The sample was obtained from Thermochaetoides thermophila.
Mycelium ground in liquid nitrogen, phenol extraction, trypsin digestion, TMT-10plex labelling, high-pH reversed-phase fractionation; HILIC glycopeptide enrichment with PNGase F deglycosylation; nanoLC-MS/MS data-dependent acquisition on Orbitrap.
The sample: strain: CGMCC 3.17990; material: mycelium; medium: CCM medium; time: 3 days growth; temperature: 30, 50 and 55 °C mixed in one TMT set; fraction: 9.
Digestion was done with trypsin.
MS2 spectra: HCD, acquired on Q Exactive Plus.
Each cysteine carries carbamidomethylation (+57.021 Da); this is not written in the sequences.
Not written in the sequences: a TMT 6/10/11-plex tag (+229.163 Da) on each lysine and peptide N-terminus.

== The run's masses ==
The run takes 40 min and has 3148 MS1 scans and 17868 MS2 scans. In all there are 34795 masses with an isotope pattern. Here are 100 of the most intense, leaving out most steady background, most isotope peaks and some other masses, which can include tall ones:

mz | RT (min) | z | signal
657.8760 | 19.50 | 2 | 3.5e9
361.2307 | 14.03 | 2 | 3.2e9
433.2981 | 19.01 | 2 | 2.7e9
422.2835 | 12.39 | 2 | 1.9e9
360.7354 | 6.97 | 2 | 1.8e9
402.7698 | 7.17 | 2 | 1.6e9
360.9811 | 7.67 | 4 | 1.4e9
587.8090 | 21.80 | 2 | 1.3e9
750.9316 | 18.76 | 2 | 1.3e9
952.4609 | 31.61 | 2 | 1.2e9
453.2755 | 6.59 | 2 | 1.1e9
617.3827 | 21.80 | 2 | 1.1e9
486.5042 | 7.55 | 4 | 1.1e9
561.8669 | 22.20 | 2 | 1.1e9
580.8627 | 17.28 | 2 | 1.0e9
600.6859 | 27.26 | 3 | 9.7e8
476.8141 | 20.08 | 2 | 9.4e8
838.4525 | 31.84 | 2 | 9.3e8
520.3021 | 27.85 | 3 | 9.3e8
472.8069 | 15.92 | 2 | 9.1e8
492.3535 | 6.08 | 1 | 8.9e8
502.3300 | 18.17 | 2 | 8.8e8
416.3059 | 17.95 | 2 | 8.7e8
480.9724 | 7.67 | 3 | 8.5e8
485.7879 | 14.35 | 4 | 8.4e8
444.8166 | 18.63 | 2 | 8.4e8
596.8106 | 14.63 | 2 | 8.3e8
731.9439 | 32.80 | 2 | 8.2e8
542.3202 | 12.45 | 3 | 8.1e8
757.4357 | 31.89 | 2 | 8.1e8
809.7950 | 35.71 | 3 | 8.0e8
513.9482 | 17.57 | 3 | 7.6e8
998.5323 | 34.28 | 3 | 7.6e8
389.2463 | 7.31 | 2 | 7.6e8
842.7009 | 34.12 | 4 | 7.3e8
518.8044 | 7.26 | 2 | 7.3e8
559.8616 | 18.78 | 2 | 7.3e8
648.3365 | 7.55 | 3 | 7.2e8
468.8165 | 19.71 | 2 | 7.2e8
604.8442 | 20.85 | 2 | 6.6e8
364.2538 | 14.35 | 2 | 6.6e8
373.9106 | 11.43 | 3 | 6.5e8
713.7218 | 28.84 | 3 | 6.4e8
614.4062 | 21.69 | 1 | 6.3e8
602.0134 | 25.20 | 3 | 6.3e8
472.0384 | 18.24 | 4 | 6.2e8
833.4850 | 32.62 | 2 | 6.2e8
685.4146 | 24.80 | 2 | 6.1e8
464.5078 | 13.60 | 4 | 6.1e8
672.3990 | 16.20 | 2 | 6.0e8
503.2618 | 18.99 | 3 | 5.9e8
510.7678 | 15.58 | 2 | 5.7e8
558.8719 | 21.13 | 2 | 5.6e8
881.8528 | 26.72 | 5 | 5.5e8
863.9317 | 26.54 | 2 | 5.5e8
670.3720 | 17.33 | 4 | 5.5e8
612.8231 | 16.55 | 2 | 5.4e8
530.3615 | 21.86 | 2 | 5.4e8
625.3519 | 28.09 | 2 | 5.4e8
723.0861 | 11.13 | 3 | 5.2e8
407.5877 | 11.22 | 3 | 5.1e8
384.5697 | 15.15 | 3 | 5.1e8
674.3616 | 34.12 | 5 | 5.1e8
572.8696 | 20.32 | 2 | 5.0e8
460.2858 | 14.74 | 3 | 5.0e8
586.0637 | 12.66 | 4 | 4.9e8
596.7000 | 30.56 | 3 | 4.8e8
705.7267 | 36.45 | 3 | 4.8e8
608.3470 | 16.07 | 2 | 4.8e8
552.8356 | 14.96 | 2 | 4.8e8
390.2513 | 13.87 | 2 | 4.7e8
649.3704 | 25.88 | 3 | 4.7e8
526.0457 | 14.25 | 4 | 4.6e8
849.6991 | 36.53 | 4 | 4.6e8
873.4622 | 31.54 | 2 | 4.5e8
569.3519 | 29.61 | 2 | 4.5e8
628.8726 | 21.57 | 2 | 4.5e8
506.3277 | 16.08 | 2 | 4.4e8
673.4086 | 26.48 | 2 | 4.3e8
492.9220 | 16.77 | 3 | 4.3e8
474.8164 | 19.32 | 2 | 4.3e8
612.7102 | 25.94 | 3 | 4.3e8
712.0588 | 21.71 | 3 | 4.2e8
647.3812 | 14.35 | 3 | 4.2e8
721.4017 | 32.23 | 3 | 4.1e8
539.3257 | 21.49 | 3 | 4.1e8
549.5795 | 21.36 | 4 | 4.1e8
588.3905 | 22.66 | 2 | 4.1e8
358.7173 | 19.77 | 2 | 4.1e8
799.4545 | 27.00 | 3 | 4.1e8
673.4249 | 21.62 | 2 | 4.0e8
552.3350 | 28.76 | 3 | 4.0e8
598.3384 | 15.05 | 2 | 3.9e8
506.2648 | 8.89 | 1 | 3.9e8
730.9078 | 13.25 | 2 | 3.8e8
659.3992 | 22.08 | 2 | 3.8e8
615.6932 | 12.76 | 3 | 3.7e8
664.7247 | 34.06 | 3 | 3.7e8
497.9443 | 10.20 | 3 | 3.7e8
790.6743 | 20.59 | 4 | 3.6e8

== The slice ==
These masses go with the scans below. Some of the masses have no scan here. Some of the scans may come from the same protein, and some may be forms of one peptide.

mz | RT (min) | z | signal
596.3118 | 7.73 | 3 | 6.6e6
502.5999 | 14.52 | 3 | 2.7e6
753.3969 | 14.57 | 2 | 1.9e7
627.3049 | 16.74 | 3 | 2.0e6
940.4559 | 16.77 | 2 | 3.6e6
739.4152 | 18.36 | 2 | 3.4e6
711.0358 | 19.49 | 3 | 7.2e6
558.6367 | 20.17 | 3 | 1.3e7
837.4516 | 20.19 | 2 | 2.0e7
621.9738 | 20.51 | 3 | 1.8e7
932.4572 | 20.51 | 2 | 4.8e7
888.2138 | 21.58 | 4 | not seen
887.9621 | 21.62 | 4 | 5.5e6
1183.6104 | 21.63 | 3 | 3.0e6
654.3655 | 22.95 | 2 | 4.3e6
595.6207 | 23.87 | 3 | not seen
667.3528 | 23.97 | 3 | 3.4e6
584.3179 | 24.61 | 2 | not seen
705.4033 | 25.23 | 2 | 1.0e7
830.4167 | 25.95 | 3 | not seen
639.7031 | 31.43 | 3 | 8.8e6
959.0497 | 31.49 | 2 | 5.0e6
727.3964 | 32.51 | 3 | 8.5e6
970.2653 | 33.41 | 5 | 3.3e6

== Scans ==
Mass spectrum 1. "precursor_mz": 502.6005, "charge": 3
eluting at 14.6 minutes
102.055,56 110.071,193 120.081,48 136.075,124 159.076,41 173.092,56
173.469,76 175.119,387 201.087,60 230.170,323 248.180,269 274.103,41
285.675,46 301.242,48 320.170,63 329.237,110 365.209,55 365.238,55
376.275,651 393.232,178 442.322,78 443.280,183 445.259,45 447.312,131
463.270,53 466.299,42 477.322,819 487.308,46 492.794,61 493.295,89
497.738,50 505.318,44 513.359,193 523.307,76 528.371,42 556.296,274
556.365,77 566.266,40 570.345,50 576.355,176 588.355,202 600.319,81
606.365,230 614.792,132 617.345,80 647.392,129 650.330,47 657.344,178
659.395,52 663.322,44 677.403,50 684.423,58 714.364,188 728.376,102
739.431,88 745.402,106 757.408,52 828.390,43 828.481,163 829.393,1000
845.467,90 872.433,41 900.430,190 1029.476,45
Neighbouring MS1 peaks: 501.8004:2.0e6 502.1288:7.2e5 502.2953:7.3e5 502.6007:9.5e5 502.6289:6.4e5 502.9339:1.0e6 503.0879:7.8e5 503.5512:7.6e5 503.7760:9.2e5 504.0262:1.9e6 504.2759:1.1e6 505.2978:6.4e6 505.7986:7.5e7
Peak assignments: 102.055 E immonium | 136.075 Y immonium | 159.076 TG internal | 173.092 AE-28 internal | 201.087 AE internal | 230.170 cleaved tag | 274.103 TGD internal | 365.238 a1 | 376.275 y1 | 393.232 b1 | 477.322 y2 | 556.296 b2 | 588.355 y3-18 | 606.365 y3 | 657.344 b3 | 659.395 y4-18 | 677.403 y4 | 714.364 b4 | 829.393 b5 | 872.433 a6 | 900.430 b6 | 1029.476 b7
Call: YYTGDAETK (confidence 0.99)

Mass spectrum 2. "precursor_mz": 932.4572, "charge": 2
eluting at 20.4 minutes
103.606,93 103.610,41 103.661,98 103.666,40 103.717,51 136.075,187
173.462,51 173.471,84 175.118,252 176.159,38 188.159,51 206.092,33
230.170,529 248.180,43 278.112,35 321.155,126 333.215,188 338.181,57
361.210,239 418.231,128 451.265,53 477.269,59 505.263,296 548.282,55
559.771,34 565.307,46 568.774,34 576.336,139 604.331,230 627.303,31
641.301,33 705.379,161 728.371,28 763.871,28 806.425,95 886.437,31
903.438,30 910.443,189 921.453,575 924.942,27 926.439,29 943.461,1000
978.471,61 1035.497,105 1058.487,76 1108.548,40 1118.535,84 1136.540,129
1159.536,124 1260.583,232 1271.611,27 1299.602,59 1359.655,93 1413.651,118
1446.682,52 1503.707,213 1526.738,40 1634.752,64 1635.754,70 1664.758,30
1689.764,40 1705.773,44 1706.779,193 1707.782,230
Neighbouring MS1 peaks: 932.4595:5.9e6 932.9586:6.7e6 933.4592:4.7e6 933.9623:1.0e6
Peak assignments: 136.075 Y immonium | 175.118 y1 | 230.170 cleaved tag | 278.112 YN internal | 321.155 y2-17 | 333.215 a1 | 338.181 y2 | 361.210 b1 | 418.231 b2 | 451.265 y3 | 477.269 a3 | 505.263 b3 | 548.282 y4-17 | 565.307 y4 | 576.336 a4 | 604.331 b4 | 705.379 b5 | 728.371 y5 | 806.425 b6 | 886.437 y7 | 903.438 b7-18 | 921.453 b7 | 926.439 y8-17 | 943.461 y8 | 978.471 b8 | 1035.497 b9 | 1058.487 y9 | 1108.548 a10 | 1118.535 b10-18 | 1136.540 b10 | 1159.536 y10 | 1260.583 y11 | 1271.611 a11 | 1299.602 b11 | 1359.655 y12 | 1413.651 b12 | 1446.682 y13 | 1503.707 y14 | 1526.738 b13
Call: MGSVTTDGGTYNIYR (confidence 0.99)

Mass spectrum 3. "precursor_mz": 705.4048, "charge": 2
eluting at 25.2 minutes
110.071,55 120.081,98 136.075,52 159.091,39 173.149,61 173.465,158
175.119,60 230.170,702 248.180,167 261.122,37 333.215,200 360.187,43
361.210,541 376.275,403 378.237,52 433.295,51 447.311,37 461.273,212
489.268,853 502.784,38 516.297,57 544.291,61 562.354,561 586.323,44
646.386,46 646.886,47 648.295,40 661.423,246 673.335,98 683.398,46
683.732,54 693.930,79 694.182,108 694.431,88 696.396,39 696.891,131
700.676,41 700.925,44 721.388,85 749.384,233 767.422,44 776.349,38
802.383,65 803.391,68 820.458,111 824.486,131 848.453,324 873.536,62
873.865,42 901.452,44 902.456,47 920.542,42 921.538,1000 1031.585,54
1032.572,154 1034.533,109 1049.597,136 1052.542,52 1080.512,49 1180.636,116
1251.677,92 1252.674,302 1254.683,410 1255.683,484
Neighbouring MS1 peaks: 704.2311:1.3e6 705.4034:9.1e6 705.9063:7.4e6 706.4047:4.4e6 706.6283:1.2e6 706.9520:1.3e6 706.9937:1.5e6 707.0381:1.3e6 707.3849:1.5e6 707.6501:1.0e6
Peak assignments: 136.075 Y immonium | 159.091 W immonium | 230.170 cleaved tag | 261.122 PY internal | 333.215 a1 | 361.210 b1 | 376.275 y1 | 461.273 y5^2 | 489.268 b2 | 562.354 y2 | 586.323 b3 | 661.423 y3 | 696.396 prec-18^2 | 696.891 prec-17^2 | 721.388 a4 | 749.384 b4 | 820.458 a5 | 824.486 y4 | 848.453 b5 | 921.538 y5 | 1032.572 y6-17 | 1034.533 b6 | 1049.597 y6
Call: MQPYVWK (confidence 0.99)

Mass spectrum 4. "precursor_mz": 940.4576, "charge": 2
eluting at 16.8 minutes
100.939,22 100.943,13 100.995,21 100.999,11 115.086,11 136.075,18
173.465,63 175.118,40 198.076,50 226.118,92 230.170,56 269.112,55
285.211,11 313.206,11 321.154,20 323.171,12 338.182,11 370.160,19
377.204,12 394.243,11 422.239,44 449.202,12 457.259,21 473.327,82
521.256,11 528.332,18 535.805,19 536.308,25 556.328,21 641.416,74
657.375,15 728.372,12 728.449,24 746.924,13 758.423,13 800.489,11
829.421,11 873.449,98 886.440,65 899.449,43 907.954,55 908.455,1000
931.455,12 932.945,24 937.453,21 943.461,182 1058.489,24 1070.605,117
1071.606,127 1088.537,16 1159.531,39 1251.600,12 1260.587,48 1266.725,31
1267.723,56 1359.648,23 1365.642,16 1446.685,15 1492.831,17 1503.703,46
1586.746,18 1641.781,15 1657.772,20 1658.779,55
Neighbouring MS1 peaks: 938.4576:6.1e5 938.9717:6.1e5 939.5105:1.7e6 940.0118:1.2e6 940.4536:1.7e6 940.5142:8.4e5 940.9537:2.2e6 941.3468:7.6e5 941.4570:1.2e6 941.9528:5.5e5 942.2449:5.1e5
Compared with scan 2, this peptide measures about 16.00 Da heavier. Recurring here: that scan's y7, y8, y9, y10, y11, y12, y13 and y14. Moved by the same mass: scan 2's b1 to 377.204, b3 to 521.256, b7 to 937.453.
Peak assignments: 136.075 Y immonium | 175.118 y1 | 230.170 cleaved tag | 321.154 y2-17 | 338.182 y2 | 377.204 b1 | 457.259 b3-64 | 521.256 b3 | 556.328 b4-64 | 657.375 b5-64 | 728.372 y5 | 758.423 b6-64 | 829.421 y6 | 873.449 b7-64 | 886.440 y7 | 908.455 prec-64^2 | 931.455 prec-18^2 | 937.453 b7 | 943.461 y8 | 1058.489 y9 | 1088.537 b10-64 | 1159.531 y10 | 1251.600 b11-64 | 1260.587 y11 | 1359.648 y12 | 1365.642 b12-64 | 1446.685 y13 | 1503.703 y14 | 1641.781 b14-64
Call: M[+15.9949]GSVTTDGGTYNIYR (confidence 0.99)

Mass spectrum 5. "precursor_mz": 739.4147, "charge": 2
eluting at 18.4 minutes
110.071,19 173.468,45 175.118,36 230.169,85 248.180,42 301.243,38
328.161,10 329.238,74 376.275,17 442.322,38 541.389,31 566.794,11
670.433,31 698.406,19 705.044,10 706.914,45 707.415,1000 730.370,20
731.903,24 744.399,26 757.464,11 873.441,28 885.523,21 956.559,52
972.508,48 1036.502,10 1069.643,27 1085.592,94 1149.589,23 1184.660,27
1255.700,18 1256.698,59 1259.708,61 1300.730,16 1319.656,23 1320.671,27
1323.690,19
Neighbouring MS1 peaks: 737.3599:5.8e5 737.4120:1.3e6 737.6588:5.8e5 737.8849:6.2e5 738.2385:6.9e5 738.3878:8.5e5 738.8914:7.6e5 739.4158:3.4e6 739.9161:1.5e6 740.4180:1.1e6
Peak assignments: 175.118 y1 | 230.169 cleaved tag | 301.243 a1 | 329.238 b1 | 442.322 b2 | 541.389 b3 | 670.433 b4 | 707.415 prec-64^2 | 744.399 y7-64 | 757.464 b5 | 873.441 y8-64 | 885.523 b6 | 956.559 b7 | 972.508 y9-64 | 1036.502 y9 | 1069.643 b8 | 1085.592 y10-64 | 1149.589 y10
Call: VIVESQALSM[+15.9949]R (confidence 0.99)

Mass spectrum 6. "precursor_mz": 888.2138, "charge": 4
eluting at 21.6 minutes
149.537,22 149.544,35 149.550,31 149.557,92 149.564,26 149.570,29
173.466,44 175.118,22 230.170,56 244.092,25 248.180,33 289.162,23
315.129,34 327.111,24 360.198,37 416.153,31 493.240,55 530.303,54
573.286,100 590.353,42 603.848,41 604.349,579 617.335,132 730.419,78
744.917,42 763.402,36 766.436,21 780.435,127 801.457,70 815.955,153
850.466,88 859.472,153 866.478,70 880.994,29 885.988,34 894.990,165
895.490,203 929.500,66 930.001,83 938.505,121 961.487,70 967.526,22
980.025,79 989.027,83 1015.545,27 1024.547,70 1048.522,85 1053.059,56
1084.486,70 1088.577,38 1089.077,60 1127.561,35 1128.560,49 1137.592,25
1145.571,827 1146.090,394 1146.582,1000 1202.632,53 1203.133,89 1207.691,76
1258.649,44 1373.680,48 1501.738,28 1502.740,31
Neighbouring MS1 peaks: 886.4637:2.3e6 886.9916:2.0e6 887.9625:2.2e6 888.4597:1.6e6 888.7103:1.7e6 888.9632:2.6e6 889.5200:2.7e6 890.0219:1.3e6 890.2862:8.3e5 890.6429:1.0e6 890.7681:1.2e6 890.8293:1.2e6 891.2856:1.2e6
Peak assignments: 175.118 y1 | 230.170 cleaved tag | 244.092 GAD internal | 289.162 y2 | 315.129 AGAD internal | 360.198 y3 | 530.303 y5 | 573.286 y11^2 | 604.349 b7^2 | 617.335 y6 | 730.419 y7 | 744.917 b10^2 | 763.402 b5 | 780.435 b11^2 | 801.457 y8 | 815.955 b12^2 | 850.466 b13-18^2 | 859.472 b13^2 | 885.988 b14-18^2 | 894.990 b14^2 | 895.490 b14^2 iso1 | 938.505 b15^2 | 961.487 y9 | 980.025 b16-18^2 | 989.027 b16^2 | 1015.545 b17-18^2 | 1024.547 b17^2 | 1048.522 y10 | 1053.059 b18^2 | 1088.577 b19^2 | 1089.077 b19^2 iso1 | 1127.561 y11-18 | 1128.560 y11-18 iso1 | 1145.571 y11 | 1146.090 b20^2 | 1146.582 b20^2 iso1 | 1202.632 b21^2 | 1203.133 b21^2 iso1 | 1207.691 b7 | 1258.649 y12 | 1373.680 y13 | 1501.738 y15 | 1502.740 y15 iso1
Call: TTTTESKPPSAASASTAGADIPSCALSGLANR isolated at M+1 (confidence 0.99)

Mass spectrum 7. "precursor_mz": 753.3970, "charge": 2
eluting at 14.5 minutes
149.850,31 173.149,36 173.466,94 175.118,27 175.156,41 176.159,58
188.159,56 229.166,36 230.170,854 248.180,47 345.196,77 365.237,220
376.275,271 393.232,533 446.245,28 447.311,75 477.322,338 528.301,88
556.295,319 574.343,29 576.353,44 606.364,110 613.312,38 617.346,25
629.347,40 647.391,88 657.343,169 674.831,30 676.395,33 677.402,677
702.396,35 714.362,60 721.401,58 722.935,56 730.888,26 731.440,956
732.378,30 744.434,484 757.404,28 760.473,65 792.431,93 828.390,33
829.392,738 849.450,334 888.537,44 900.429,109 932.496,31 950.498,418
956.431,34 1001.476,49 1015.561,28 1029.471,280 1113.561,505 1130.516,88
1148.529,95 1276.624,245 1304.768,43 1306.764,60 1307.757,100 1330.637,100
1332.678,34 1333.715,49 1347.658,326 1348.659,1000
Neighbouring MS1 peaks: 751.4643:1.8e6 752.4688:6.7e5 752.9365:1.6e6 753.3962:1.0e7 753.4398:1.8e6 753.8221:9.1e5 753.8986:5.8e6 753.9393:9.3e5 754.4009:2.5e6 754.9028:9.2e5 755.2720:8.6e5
The same neutral mass as scan 1, at another charge and at about the same time. Recurring here: scan 1's b4, b5, b6, b7, y1, y2, y3 and y4.
Peak assignments: 230.170 cleaved tag | 365.237 a1 | 376.275 y1 | 393.232 b1 | 477.322 y2 | 528.301 a2 | 556.295 b2 | 606.364 y3 | 629.347 a3 | 657.343 b3 | 677.402 y4 | 714.362 b4 | 792.431 y5 | 829.392 b5 | 849.450 y6 | 900.429 b6 | 950.498 y7 | 1001.476 a7 | 1029.471 b7 | 1113.561 y8 | 1130.516 b8
Call: YYTGDAETK (confidence 0.99)

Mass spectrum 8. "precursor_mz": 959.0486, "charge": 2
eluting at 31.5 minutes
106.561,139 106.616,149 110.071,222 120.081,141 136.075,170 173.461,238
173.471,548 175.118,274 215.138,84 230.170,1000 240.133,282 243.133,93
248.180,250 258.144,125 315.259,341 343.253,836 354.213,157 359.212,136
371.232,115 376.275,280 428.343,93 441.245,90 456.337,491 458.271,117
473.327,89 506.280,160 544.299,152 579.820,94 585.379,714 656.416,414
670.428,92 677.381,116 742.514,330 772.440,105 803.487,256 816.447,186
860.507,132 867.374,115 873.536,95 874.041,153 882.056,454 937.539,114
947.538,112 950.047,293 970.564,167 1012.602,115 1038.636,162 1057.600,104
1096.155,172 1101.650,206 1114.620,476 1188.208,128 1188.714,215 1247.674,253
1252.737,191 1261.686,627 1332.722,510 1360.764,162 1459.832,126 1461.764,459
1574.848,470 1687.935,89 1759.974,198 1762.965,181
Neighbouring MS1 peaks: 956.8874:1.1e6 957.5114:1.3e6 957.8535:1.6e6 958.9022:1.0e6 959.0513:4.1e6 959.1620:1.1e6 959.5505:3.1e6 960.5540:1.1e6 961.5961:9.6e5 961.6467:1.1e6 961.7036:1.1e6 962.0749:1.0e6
Peak assignments: 120.081 F immonium | 175.118 y1 | 215.138 IE-28 internal | 230.170 cleaved tag | 243.133 IE internal | 315.259 a1 | 343.253 b1 | 354.213 y3-17 | 428.343 a2 | 441.245 y4-17 | 456.337 b2 | 458.271 y4 | 585.379 b3 | 656.416 b4 | 670.428 y6 | 803.487 b5 | 860.507 b6 | 947.538 b7 | 950.047 prec-18^2 | 970.564 y10 | 1057.600 y11 | 1114.620 y12 | 1247.674 b11 | 1261.686 y13 | 1332.722 y14 | 1360.764 b12 | 1459.832 b13 | 1461.764 y15 | 1574.848 y16
Call: LIEAFGSGTAAIVSPVR (confidence 0.99)

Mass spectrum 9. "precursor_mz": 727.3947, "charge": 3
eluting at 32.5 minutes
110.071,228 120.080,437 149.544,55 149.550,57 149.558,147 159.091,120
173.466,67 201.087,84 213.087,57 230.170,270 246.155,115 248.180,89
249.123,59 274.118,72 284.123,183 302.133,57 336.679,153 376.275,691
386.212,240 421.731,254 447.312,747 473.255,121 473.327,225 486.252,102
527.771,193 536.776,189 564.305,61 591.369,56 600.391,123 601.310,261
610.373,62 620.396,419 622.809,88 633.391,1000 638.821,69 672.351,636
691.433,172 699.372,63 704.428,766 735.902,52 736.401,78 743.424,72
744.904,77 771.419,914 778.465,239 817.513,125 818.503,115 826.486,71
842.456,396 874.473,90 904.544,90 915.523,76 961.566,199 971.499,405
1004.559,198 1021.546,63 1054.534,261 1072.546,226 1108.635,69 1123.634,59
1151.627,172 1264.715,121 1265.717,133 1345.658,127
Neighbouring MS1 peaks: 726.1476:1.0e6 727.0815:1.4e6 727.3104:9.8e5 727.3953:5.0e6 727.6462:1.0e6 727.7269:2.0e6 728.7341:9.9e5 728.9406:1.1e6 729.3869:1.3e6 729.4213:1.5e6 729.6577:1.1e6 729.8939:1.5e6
Peak assignments: 120.080 F immonium | 159.091 W immonium | 201.087 AE internal | 230.170 cleaved tag | 249.123 TF internal | 284.123 AET-18 internal | 302.133 AET internal | 376.275 y1 | 447.312 y2 | 473.255 b3 | 601.310 b4 | 633.391 y3 | 672.351 b5 | 704.428 y4 | 743.424 a6 | 771.419 b6 | 817.513 y5 | 842.456 b7 | 904.544 y6 | 961.566 y7 | 971.499 b8 | 1054.534 b9-18 | 1072.546 b9 | 1108.635 y8 | 1345.658 b12-18
Call: AGDQAVAETFGSLAWAK (confidence 0.99)

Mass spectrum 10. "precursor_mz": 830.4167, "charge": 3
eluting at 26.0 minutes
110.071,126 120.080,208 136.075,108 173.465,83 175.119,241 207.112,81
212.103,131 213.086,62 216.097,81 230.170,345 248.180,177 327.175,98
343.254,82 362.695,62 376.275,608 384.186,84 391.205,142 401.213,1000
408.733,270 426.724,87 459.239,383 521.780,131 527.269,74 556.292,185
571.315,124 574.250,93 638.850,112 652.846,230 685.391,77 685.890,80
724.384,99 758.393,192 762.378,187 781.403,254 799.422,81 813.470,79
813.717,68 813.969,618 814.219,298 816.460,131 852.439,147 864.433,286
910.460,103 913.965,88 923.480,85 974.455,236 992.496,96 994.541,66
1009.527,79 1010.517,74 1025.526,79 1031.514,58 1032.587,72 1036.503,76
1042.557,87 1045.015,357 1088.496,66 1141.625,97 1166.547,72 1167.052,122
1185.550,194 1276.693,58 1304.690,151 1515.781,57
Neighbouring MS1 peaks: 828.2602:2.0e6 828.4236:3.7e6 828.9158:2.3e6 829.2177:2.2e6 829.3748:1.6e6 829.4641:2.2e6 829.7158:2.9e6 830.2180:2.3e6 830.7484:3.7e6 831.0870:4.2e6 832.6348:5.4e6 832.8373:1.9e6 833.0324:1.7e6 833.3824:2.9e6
Peak assignments: 120.080 F immonium | 136.075 Y immonium | 175.119 y1 | 212.103 PN internal | 213.086 DP internal | 230.170 cleaved tag | 384.186 y3-17 | 401.213 y3 | 408.733 b5^2 | 521.780 b7^2 | 571.315 b8^2 | 574.250 PDVFD internal | 652.846 b9^2 | 758.393 b11^2 | 762.378 y6 | 816.460 b5 | 864.433 b13^2 | 913.965 b14^2 | 974.455 y8 | 1025.526 b7-17 | 1036.503 b16-17^2 | 1042.557 b7 | 1045.015 b16^2 | 1088.496 y9 | 1141.625 b8 | 1185.550 y10 | 1276.693 a9 | 1304.690 b9 | 1515.781 b11
Call: MALRDPEVYPNPDVFDPER (confidence 0.99)

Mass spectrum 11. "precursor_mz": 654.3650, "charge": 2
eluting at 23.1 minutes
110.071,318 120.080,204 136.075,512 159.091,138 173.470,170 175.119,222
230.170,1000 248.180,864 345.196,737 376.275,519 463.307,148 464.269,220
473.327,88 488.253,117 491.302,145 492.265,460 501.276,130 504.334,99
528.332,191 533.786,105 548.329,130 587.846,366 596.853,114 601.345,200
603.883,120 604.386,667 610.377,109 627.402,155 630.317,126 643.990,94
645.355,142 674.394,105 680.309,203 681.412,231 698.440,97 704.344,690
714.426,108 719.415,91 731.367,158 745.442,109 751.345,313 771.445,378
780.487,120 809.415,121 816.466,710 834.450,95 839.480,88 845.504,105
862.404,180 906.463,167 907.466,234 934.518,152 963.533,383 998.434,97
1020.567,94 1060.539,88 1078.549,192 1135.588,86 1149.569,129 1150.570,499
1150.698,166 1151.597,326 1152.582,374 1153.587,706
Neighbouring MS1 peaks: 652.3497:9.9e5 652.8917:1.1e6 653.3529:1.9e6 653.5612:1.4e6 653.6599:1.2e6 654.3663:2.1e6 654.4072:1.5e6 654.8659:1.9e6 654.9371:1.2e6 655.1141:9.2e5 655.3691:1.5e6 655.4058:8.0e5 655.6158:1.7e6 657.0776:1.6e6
Peak assignments: 120.080 F immonium | 230.170 cleaved tag | 345.196 b1 | 464.269 a2 | 491.302 y2 | 492.265 b2 | 587.846 b6^2 | 604.386 y3 | 645.355 prec-18^2 | 704.344 b4 | 719.415 y4 | 816.466 y5 | 963.533 y6
Call: DFPDLKD (confidence 0.99)

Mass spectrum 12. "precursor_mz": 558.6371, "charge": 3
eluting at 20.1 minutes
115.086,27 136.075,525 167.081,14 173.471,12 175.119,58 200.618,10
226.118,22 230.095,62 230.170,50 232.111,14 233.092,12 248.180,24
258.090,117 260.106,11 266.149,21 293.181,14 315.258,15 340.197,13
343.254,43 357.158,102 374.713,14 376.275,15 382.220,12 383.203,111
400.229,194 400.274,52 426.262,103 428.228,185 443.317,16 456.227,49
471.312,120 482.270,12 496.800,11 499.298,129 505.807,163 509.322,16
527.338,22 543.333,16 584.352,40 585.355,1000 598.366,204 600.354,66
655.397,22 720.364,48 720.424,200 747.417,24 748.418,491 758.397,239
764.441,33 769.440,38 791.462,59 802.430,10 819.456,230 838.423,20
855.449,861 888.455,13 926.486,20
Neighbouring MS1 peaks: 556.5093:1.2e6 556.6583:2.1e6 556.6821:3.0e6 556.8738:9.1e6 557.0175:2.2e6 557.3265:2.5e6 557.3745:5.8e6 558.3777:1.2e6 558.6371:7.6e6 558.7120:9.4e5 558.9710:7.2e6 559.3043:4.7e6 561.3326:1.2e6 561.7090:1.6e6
Peak assignments: 136.075 Y immonium | 175.119 y1 | 200.618 y3^2 | 226.118 PQ internal | 230.095 PC-28 internal | 230.170 cleaved tag | 232.111 CV-28 internal | 258.090 PC internal | 260.106 CV internal | 315.258 a1 | 343.254 b1 | 357.158 PCV internal | 382.220 y3-18 | 383.203 y3-17 | 400.229 y3 | 400.274 b2 | 428.228 y7^2 | 443.317 a3 | 456.227 PCVV internal | 471.312 b3 | 482.270 y4-17 | 499.298 y4 | 585.355 b4 | 598.366 y5 | 720.424 a5 | 748.418 b5 | 758.397 y6 | 791.462 a6 | 802.430 b6-17 | 819.456 b6 | 838.423 y7-17 | 855.449 y7 | 926.486 y8
Call: LGANYAPCVVPQR (confidence 0.99)

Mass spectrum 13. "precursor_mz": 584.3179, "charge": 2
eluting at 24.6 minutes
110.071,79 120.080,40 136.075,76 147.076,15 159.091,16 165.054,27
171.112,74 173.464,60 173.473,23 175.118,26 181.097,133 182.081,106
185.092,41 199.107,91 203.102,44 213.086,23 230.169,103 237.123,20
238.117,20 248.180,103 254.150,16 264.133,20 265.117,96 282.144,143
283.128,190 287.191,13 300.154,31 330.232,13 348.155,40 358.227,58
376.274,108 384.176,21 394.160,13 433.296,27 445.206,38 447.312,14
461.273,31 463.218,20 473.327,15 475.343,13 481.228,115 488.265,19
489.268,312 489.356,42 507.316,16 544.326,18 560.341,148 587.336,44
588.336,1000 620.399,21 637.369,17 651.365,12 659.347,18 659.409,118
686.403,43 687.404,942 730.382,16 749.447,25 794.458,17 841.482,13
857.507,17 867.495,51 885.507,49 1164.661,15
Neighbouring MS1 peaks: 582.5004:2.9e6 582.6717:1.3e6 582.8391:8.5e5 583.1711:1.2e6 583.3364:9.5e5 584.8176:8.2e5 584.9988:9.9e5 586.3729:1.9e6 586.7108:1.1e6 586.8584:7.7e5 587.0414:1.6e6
Peak assignments: 136.075 Y immonium | 171.112 PT-28 internal | 181.097 PT-18 internal | 182.081 y1 | 185.092 TT-18 internal | 199.107 PT internal | 203.102 TT internal | 230.169 cleaved tag | 265.117 y2-18 | 282.144 PTT-18 internal | 283.128 y2 | 287.191 b1 | 300.154 PTT internal | 330.232 a2 | 358.227 b2 | 384.176 y3 | 461.273 a3 | 463.218 y4-18 | 481.228 y4 | 489.268 b3 | 560.341 a4 | 588.336 b4 | 659.409 a5 | 687.404 b5 | 857.507 a7 | 867.495 b7-18 | 885.507 b7
Call: GAMVVPTTY (confidence 0.99)

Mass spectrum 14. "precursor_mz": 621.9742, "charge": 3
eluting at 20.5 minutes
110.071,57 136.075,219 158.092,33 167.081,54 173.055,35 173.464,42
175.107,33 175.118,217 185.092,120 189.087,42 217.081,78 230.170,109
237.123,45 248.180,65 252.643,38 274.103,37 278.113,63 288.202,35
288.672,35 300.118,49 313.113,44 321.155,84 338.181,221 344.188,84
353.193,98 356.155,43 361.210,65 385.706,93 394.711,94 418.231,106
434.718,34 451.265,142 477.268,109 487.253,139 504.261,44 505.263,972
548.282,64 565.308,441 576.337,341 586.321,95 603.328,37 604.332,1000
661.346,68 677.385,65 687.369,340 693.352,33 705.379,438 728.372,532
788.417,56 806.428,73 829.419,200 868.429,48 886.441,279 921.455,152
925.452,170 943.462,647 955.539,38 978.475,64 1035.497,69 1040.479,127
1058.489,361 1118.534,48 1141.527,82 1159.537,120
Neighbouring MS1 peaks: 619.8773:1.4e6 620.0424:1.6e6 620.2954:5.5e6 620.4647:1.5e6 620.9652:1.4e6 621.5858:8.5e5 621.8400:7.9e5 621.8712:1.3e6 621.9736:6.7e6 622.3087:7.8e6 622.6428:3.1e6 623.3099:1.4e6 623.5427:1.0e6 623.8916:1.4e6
The same neutral mass as scan 2, in a different charge state and at about the same time. Recurring here: scan 2's y2, y3, y4, y5, y7, y8, y9 and y10.
Peak assignments: 136.075 Y immonium | 158.092 y1-17 | 173.055 DG internal | 175.118 y1 | 189.087 TD-28 internal | 217.081 TD internal | 230.170 cleaved tag | 274.103 TDG internal | 278.113 YN internal | 321.155 y2-17 | 338.181 y2 | 361.210 b1 | 418.231 b2 | 434.718 y7-18^2 | 451.265 y3 | 477.268 a3 | 487.253 b3-18 | 505.263 b3 | 548.282 y4-17 | 565.308 y4 | 576.337 a4 | 586.321 b4-18 | 604.332 b4 | 677.385 a5 | 687.369 b5-18 | 705.379 b5 | 728.372 y5 | 788.417 b6-18 | 806.428 b6 | 829.419 y6 | 868.429 y7-18 | 886.441 y7 | 921.455 b7 | 925.452 y8-18 | 943.462 y8 | 978.475 b8 | 1035.497 b9 | 1040.479 y9-18 | 1058.489 y9 | 1118.534 b10-18 | 1141.527 y10-18 | 1159.537 y10
Call: MGSVTTDGGTYNIYR (confidence 0.99)

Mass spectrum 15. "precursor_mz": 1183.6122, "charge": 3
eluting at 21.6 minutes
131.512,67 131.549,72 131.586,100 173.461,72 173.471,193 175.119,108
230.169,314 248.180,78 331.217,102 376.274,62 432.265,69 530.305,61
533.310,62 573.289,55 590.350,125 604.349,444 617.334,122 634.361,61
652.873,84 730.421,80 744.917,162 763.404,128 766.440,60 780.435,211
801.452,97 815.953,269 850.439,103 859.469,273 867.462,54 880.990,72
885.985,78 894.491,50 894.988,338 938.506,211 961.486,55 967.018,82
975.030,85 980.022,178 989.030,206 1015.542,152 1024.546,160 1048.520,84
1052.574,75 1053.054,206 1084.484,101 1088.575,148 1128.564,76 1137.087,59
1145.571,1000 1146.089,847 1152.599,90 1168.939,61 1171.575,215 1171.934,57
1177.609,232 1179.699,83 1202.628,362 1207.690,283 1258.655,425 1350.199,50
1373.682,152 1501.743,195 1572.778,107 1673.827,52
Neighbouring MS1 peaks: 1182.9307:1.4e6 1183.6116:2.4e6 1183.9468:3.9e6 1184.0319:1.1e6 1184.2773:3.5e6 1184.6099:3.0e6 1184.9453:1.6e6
Peak assignments: 175.119 y1 | 230.169 cleaved tag | 331.217 b1 | 432.265 b2 | 530.305 y5 | 533.310 b3 | 573.289 y11^2 | 604.349 b7^2 | 617.334 y6 | 634.361 b4 | 652.873 b8^2 | 730.421 y7 | 744.917 b10^2 | 763.404 b5 | 780.435 b11^2 | 801.452 y8 | 815.953 b12^2 | 850.439 b6 | 859.469 b13^2 | 885.985 b14-18^2 | 894.988 b14^2 | 938.506 b15^2 | 961.486 y9 | 980.022 b16-18^2 | 989.030 b16^2 | 1015.542 b17-18^2 | 1024.546 b17^2 | 1048.520 y10 | 1053.054 b18^2 | 1088.575 b19^2 | 1137.087 b20-18^2 | 1145.571 y11 | 1146.089 b20^2 | 1171.575 y25^2 | 1177.609 prec-18^3 | 1179.699 a7 | 1202.628 b21^2 | 1207.690 b7 | 1258.655 y12 | 1350.199 y26^2 | 1373.682 y13 | 1501.743 y15 | 1572.778 y16 | 1673.827 y17
Call: TTTTESKPPSAASASTAGADIPSCALSGLANR (confidence 0.99)

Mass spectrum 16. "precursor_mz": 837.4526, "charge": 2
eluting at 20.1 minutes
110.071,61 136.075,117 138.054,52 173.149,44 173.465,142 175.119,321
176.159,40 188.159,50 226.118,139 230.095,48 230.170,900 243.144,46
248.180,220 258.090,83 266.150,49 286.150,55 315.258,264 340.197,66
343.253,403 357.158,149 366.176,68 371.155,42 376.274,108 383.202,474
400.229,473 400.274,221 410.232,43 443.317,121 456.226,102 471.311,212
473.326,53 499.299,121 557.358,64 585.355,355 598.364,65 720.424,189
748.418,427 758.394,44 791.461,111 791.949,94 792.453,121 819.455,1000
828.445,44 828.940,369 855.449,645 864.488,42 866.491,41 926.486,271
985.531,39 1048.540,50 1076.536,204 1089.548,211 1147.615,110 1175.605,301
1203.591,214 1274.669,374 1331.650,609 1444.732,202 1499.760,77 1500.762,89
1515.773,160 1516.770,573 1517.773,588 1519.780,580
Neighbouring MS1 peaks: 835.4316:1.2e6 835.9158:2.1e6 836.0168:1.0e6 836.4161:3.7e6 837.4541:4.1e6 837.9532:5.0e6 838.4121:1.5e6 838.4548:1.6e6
Same neutral mass as scan 12, at another charge and at about the same time. Recurring here: scan 12's b6, y1, y3, y4, y5, y6, y7 and y8.
Peak assignments: 136.075 Y immonium | 175.119 y1 | 226.118 PQ internal | 230.095 PC-28 internal | 230.170 cleaved tag | 258.090 PC internal | 286.150 y2-17 | 315.258 a1 | 343.253 b1 | 357.158 PCV internal | 383.202 y3-17 | 400.229 y3 | 400.274 b2 | 443.317 a3 | 456.226 PCVV internal | 471.311 b3 | 499.299 y4 | 557.358 a4 | 585.355 b4 | 598.364 y5 | 720.424 a5 | 748.418 b5 | 758.394 y6 | 791.461 a6 | 819.455 b6 | 828.445 prec-18^2 | 828.940 prec-17^2 | 855.449 y7 | 926.486 y8 | 1048.540 a8 | 1076.536 b8 | 1089.548 y9 | 1147.615 a9 | 1175.605 b9 | 1203.591 y10 | 1274.669 b10 | 1331.650 y12
Call: LGANYAPCVVPQR (confidence 0.99)

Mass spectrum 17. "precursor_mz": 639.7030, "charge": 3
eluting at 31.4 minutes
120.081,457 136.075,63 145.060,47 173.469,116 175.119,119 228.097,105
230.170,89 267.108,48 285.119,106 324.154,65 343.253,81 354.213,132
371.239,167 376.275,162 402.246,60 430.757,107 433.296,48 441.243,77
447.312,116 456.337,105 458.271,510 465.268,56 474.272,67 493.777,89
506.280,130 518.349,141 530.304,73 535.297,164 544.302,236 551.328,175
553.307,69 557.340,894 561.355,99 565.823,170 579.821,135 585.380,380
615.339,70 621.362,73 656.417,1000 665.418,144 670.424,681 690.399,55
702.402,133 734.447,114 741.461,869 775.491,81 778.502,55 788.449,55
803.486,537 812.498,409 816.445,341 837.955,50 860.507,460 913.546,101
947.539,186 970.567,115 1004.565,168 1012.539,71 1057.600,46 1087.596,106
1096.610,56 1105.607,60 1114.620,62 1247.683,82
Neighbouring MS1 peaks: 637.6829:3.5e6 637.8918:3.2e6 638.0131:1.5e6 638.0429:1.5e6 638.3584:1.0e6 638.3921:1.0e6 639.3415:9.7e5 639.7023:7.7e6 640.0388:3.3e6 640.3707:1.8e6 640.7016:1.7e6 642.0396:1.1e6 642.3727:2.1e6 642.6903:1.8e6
Same neutral mass as scan 8, at another charge and at about the same time. Shared peaks include scan 8's b7, b11, y1, y4, y6, y10, y11 and y12.
Peak assignments: 120.081 F immonium | 145.060 GS internal | 175.119 y1 | 230.170 cleaved tag | 343.253 b1 | 354.213 y3-17 | 371.239 y3 | 441.243 y4-17 | 456.337 b2 | 458.271 y4 | 557.340 y5 | 585.380 b3 | 656.417 b4 | 670.424 y6 | 741.461 y7 | 775.491 a5 | 803.486 b5 | 812.498 y8 | 860.507 b6 | 913.546 y9 | 947.539 b7 | 970.567 y10 | 1004.565 b8 | 1057.600 y11 | 1087.596 b9-18 | 1096.610 y12-18 | 1105.607 b9 | 1114.620 y12 | 1247.683 b11
Call: LIEAFGSGTAAIVSPVR (confidence 0.99)
Looks chimeric with: EFPVNPPELFAAK (3+, m/z 639.70): 376.275 y1 | 447.312 y2 | 506.280 b2 | 518.349 y3 | 665.418 y4 | 702.402 b4 | 778.502 y5 | 816.445 b5

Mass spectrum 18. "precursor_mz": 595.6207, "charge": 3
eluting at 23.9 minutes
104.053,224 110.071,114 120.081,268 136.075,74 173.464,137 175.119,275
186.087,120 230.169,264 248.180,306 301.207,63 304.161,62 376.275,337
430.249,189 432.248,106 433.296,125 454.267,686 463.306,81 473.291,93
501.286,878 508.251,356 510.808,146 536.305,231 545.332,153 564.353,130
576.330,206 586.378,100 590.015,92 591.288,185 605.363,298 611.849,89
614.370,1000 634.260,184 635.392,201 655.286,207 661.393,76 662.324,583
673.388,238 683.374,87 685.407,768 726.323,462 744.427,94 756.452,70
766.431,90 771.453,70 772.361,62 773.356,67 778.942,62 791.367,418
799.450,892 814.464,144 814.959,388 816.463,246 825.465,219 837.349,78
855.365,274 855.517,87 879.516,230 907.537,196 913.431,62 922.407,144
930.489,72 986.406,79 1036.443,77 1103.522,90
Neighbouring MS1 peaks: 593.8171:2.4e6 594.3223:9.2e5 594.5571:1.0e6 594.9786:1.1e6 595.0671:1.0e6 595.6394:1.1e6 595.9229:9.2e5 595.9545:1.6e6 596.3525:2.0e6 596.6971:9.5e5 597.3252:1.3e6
Peak assignments: 104.053 M immonium | 120.081 F immonium | 175.119 y1 | 186.087 AN internal | 230.169 cleaved tag | 301.207 b1 | 304.161 y2 | 430.249 b2 | 473.291 a3 | 501.286 b3 | 508.251 y4 | 586.378 a4 | 591.288 y5-64 | 614.370 b4 | 655.286 y5 | 662.324 y6-64 | 685.407 b5 | 726.323 y6 | 771.453 a6 | 791.367 y7-64 | 799.450 b6 | 837.349 y7-18 | 855.365 y7 | 922.407 y8-64 | 930.489 b7 | 986.406 y8 | 1036.443 y9-64
Call: AEAIANMEAM[+15.9949]GFER (confidence 0.99)

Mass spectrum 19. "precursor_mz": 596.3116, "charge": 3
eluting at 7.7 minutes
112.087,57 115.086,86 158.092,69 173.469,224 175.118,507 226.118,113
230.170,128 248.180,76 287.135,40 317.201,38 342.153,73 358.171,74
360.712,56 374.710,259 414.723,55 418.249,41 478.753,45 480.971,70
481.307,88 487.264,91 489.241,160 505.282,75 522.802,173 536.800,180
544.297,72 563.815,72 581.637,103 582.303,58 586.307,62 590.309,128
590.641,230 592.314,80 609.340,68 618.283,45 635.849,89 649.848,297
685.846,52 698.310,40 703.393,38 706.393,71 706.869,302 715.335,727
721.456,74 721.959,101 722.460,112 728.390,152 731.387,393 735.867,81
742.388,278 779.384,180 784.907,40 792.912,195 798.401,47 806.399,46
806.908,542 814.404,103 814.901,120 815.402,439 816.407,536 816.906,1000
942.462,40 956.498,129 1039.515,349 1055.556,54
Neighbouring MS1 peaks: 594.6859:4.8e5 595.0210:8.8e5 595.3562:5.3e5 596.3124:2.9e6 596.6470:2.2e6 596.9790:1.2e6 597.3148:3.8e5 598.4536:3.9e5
Peak assignments: 112.087 R-17 immonium | 158.092 y1-17 | 175.118 y1 | 226.118 PQ internal | 230.170 cleaved tag | 287.135 y2-17 | 317.201 b1 | 358.171 y6^2 | 374.710 b5^2 | 414.723 b6-17^2 | 418.249 b2 | 478.753 b7-17^2 | 487.264 b7^2 | 489.241 y4 | 505.282 b3 | 536.800 b8^2 | 590.309 prec-18^3 | 590.641 prec-17^3 | 592.314 b4 | 618.283 y5 | 649.848 b10^2 | 698.310 y6-17 | 706.869 b11^2 | 715.335 y6 | 731.387 b5-17 | 735.867 y13^2 | 742.388 b12^2 | 798.401 b13-17^2 | 806.908 b13^2 | 814.404 y7 | 942.462 y8 | 956.498 b7-17 | 1039.515 y9
Call: STSSRPQVPENAER (confidence 0.99)

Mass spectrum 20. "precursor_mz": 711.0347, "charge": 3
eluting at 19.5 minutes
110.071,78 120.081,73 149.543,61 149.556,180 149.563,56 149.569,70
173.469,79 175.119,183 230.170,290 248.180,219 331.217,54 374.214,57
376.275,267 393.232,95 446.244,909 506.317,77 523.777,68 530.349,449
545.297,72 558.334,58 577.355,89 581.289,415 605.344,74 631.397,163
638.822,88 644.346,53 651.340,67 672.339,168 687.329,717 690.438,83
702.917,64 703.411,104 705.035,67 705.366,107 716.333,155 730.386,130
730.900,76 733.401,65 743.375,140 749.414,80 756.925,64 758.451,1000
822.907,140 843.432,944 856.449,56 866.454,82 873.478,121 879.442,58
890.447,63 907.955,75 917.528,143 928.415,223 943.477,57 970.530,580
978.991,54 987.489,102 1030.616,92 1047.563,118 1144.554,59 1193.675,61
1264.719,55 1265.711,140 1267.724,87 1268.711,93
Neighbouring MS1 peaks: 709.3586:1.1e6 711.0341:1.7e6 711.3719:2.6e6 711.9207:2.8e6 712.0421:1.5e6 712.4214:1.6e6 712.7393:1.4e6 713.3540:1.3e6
Peak assignments: 120.081 F immonium | 175.119 y1 | 230.170 cleaved tag | 331.217 b1 | 374.214 y4 | 446.244 b2 | 523.777 b7^2 | 558.334 y6 | 581.289 b8^2 | 644.346 a4 | 672.339 b4 | 687.329 b10^2 | 705.035 prec-18^3 | 705.366 prec-17^3 | 716.333 PEAFRD internal | 730.386 y14^2 | 743.375 b5 | 758.451 y8 | 822.907 b13^2 | 843.432 y16^2 | 856.449 y9-17 | 873.478 y9 | 879.442 b14^2 | 890.447 b6 | 907.955 b15^2 | 943.477 b16^2 | 970.530 y10 | 978.991 b17^2 | 1144.554 b8-17
Call: TDPEAFRDPN[+0.9840]SLAIGAAR (confidence 0.99)

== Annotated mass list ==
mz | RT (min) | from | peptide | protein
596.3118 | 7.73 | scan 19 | STSSRPQVPENAER | peptide-methionine (S)-S-oxide reductase (G0SI17)
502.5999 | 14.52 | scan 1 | YYTGDAETK | sterol 22-desaturase (G0S8G1)
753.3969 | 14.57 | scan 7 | YYTGDAETK | sterol 22-desaturase (G0S8G1)
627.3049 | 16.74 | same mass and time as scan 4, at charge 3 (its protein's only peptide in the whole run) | M[+15.9949]GSVTTDGGTYNIYR | Endo-1,4-beta-xylanase (G0SAF9) (rests on one peptide)
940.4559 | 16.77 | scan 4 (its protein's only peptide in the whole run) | M[+15.9949]GSVTTDGGTYNIYR | Endo-1,4-beta-xylanase (G0SAF9) (rests on one peptide)
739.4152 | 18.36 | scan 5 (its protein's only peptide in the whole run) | VIVESQALSM[+15.9949]R | Xylulose kinase (G0S4E8) (rests on one peptide)
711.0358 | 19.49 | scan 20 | TDPEAFRDPN[+0.9840]SLAIGAAR | UV excision repair protein RAD23 (G0S673)
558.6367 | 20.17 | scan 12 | LGANYAPCVVPQR | Branched-chain-amino-acid aminotransferase (G0SAN1)
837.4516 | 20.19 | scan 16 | LGANYAPCVVPQR | Branched-chain-amino-acid aminotransferase (G0SAN1)
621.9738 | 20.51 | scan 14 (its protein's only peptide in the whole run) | MGSVTTDGGTYNIYR | Endo-1,4-beta-xylanase (G0SAF9) (rests on one peptide)
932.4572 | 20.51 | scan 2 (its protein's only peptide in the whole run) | MGSVTTDGGTYNIYR | Endo-1,4-beta-xylanase (G0SAF9) (rests on one peptide)
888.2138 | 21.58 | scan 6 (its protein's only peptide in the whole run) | TTTTESKPPSAASASTAGADIPSCALSGLANR isolated at M+1 | 4a-hydroxytetrahydrobiopterin dehydratase (G0S587) (rests on one peptide)
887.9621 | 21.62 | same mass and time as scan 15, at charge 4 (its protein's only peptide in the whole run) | TTTTESKPPSAASASTAGADIPSCALSGLANR | 4a-hydroxytetrahydrobiopterin dehydratase (G0S587) (rests on one peptide)
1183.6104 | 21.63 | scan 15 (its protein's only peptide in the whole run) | TTTTESKPPSAASASTAGADIPSCALSGLANR | 4a-hydroxytetrahydrobiopterin dehydratase (G0S587) (rests on one peptide)
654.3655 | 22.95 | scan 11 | DFPDLKD | peptide-methionine (S)-S-oxide reductase (G0SI17)
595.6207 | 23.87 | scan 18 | AEAIANMEAM[+15.9949]GFER | UV excision repair protein RAD23 (G0S673)
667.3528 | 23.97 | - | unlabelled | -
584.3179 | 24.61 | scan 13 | GAMVVPTTY | sterol 22-desaturase (G0S8G1)
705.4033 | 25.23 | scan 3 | MQPYVWK | RPS0
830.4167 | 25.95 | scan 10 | MALRDPEVYPNPDVFDPER | sterol 22-desaturase (G0S8G1)
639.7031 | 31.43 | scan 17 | LIEAFGSGTAAIVSPVR | Branched-chain-amino-acid aminotransferase (G0SAN1)
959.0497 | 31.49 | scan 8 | LIEAFGSGTAAIVSPVR | Branched-chain-amino-acid aminotransferase (G0SAN1)
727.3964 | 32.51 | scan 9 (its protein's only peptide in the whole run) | AGDQAVAETFGSLAWAK | SET domain-containing protein (G0S069) (rests on one peptide)
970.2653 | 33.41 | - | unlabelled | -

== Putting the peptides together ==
- Scans 1, 7, 10 and 13: 3 peptides of sterol 22-desaturase (CTHT_0029760, G0S8G1, Chaetomium thermophilum). These scans cover residues 434-470 of its 541 residues.
- Scans 8, 12, 16 and 17: 2 peptides of Branched-chain-amino-acid aminotransferase (CTHT_0042870, G0SAN1, Chaetomium thermophilum). These scans cover residues 246-258 and 352-368 of its 414 residues.
- Scans 11 and 19: 2 peptides of peptide-methionine (S)-S-oxide reductase (CTHT_0074160, G0SI17, Chaetomium thermophilum). These scans cover residues 2-15 and 176-182 of its 182 residues.
- Scans 18 and 20: 2 peptides of UV excision repair protein RAD23 (CTHT_0025730, G0S673, Chaetomium thermophilum). These scans cover residues 131-162 of its 376 residues.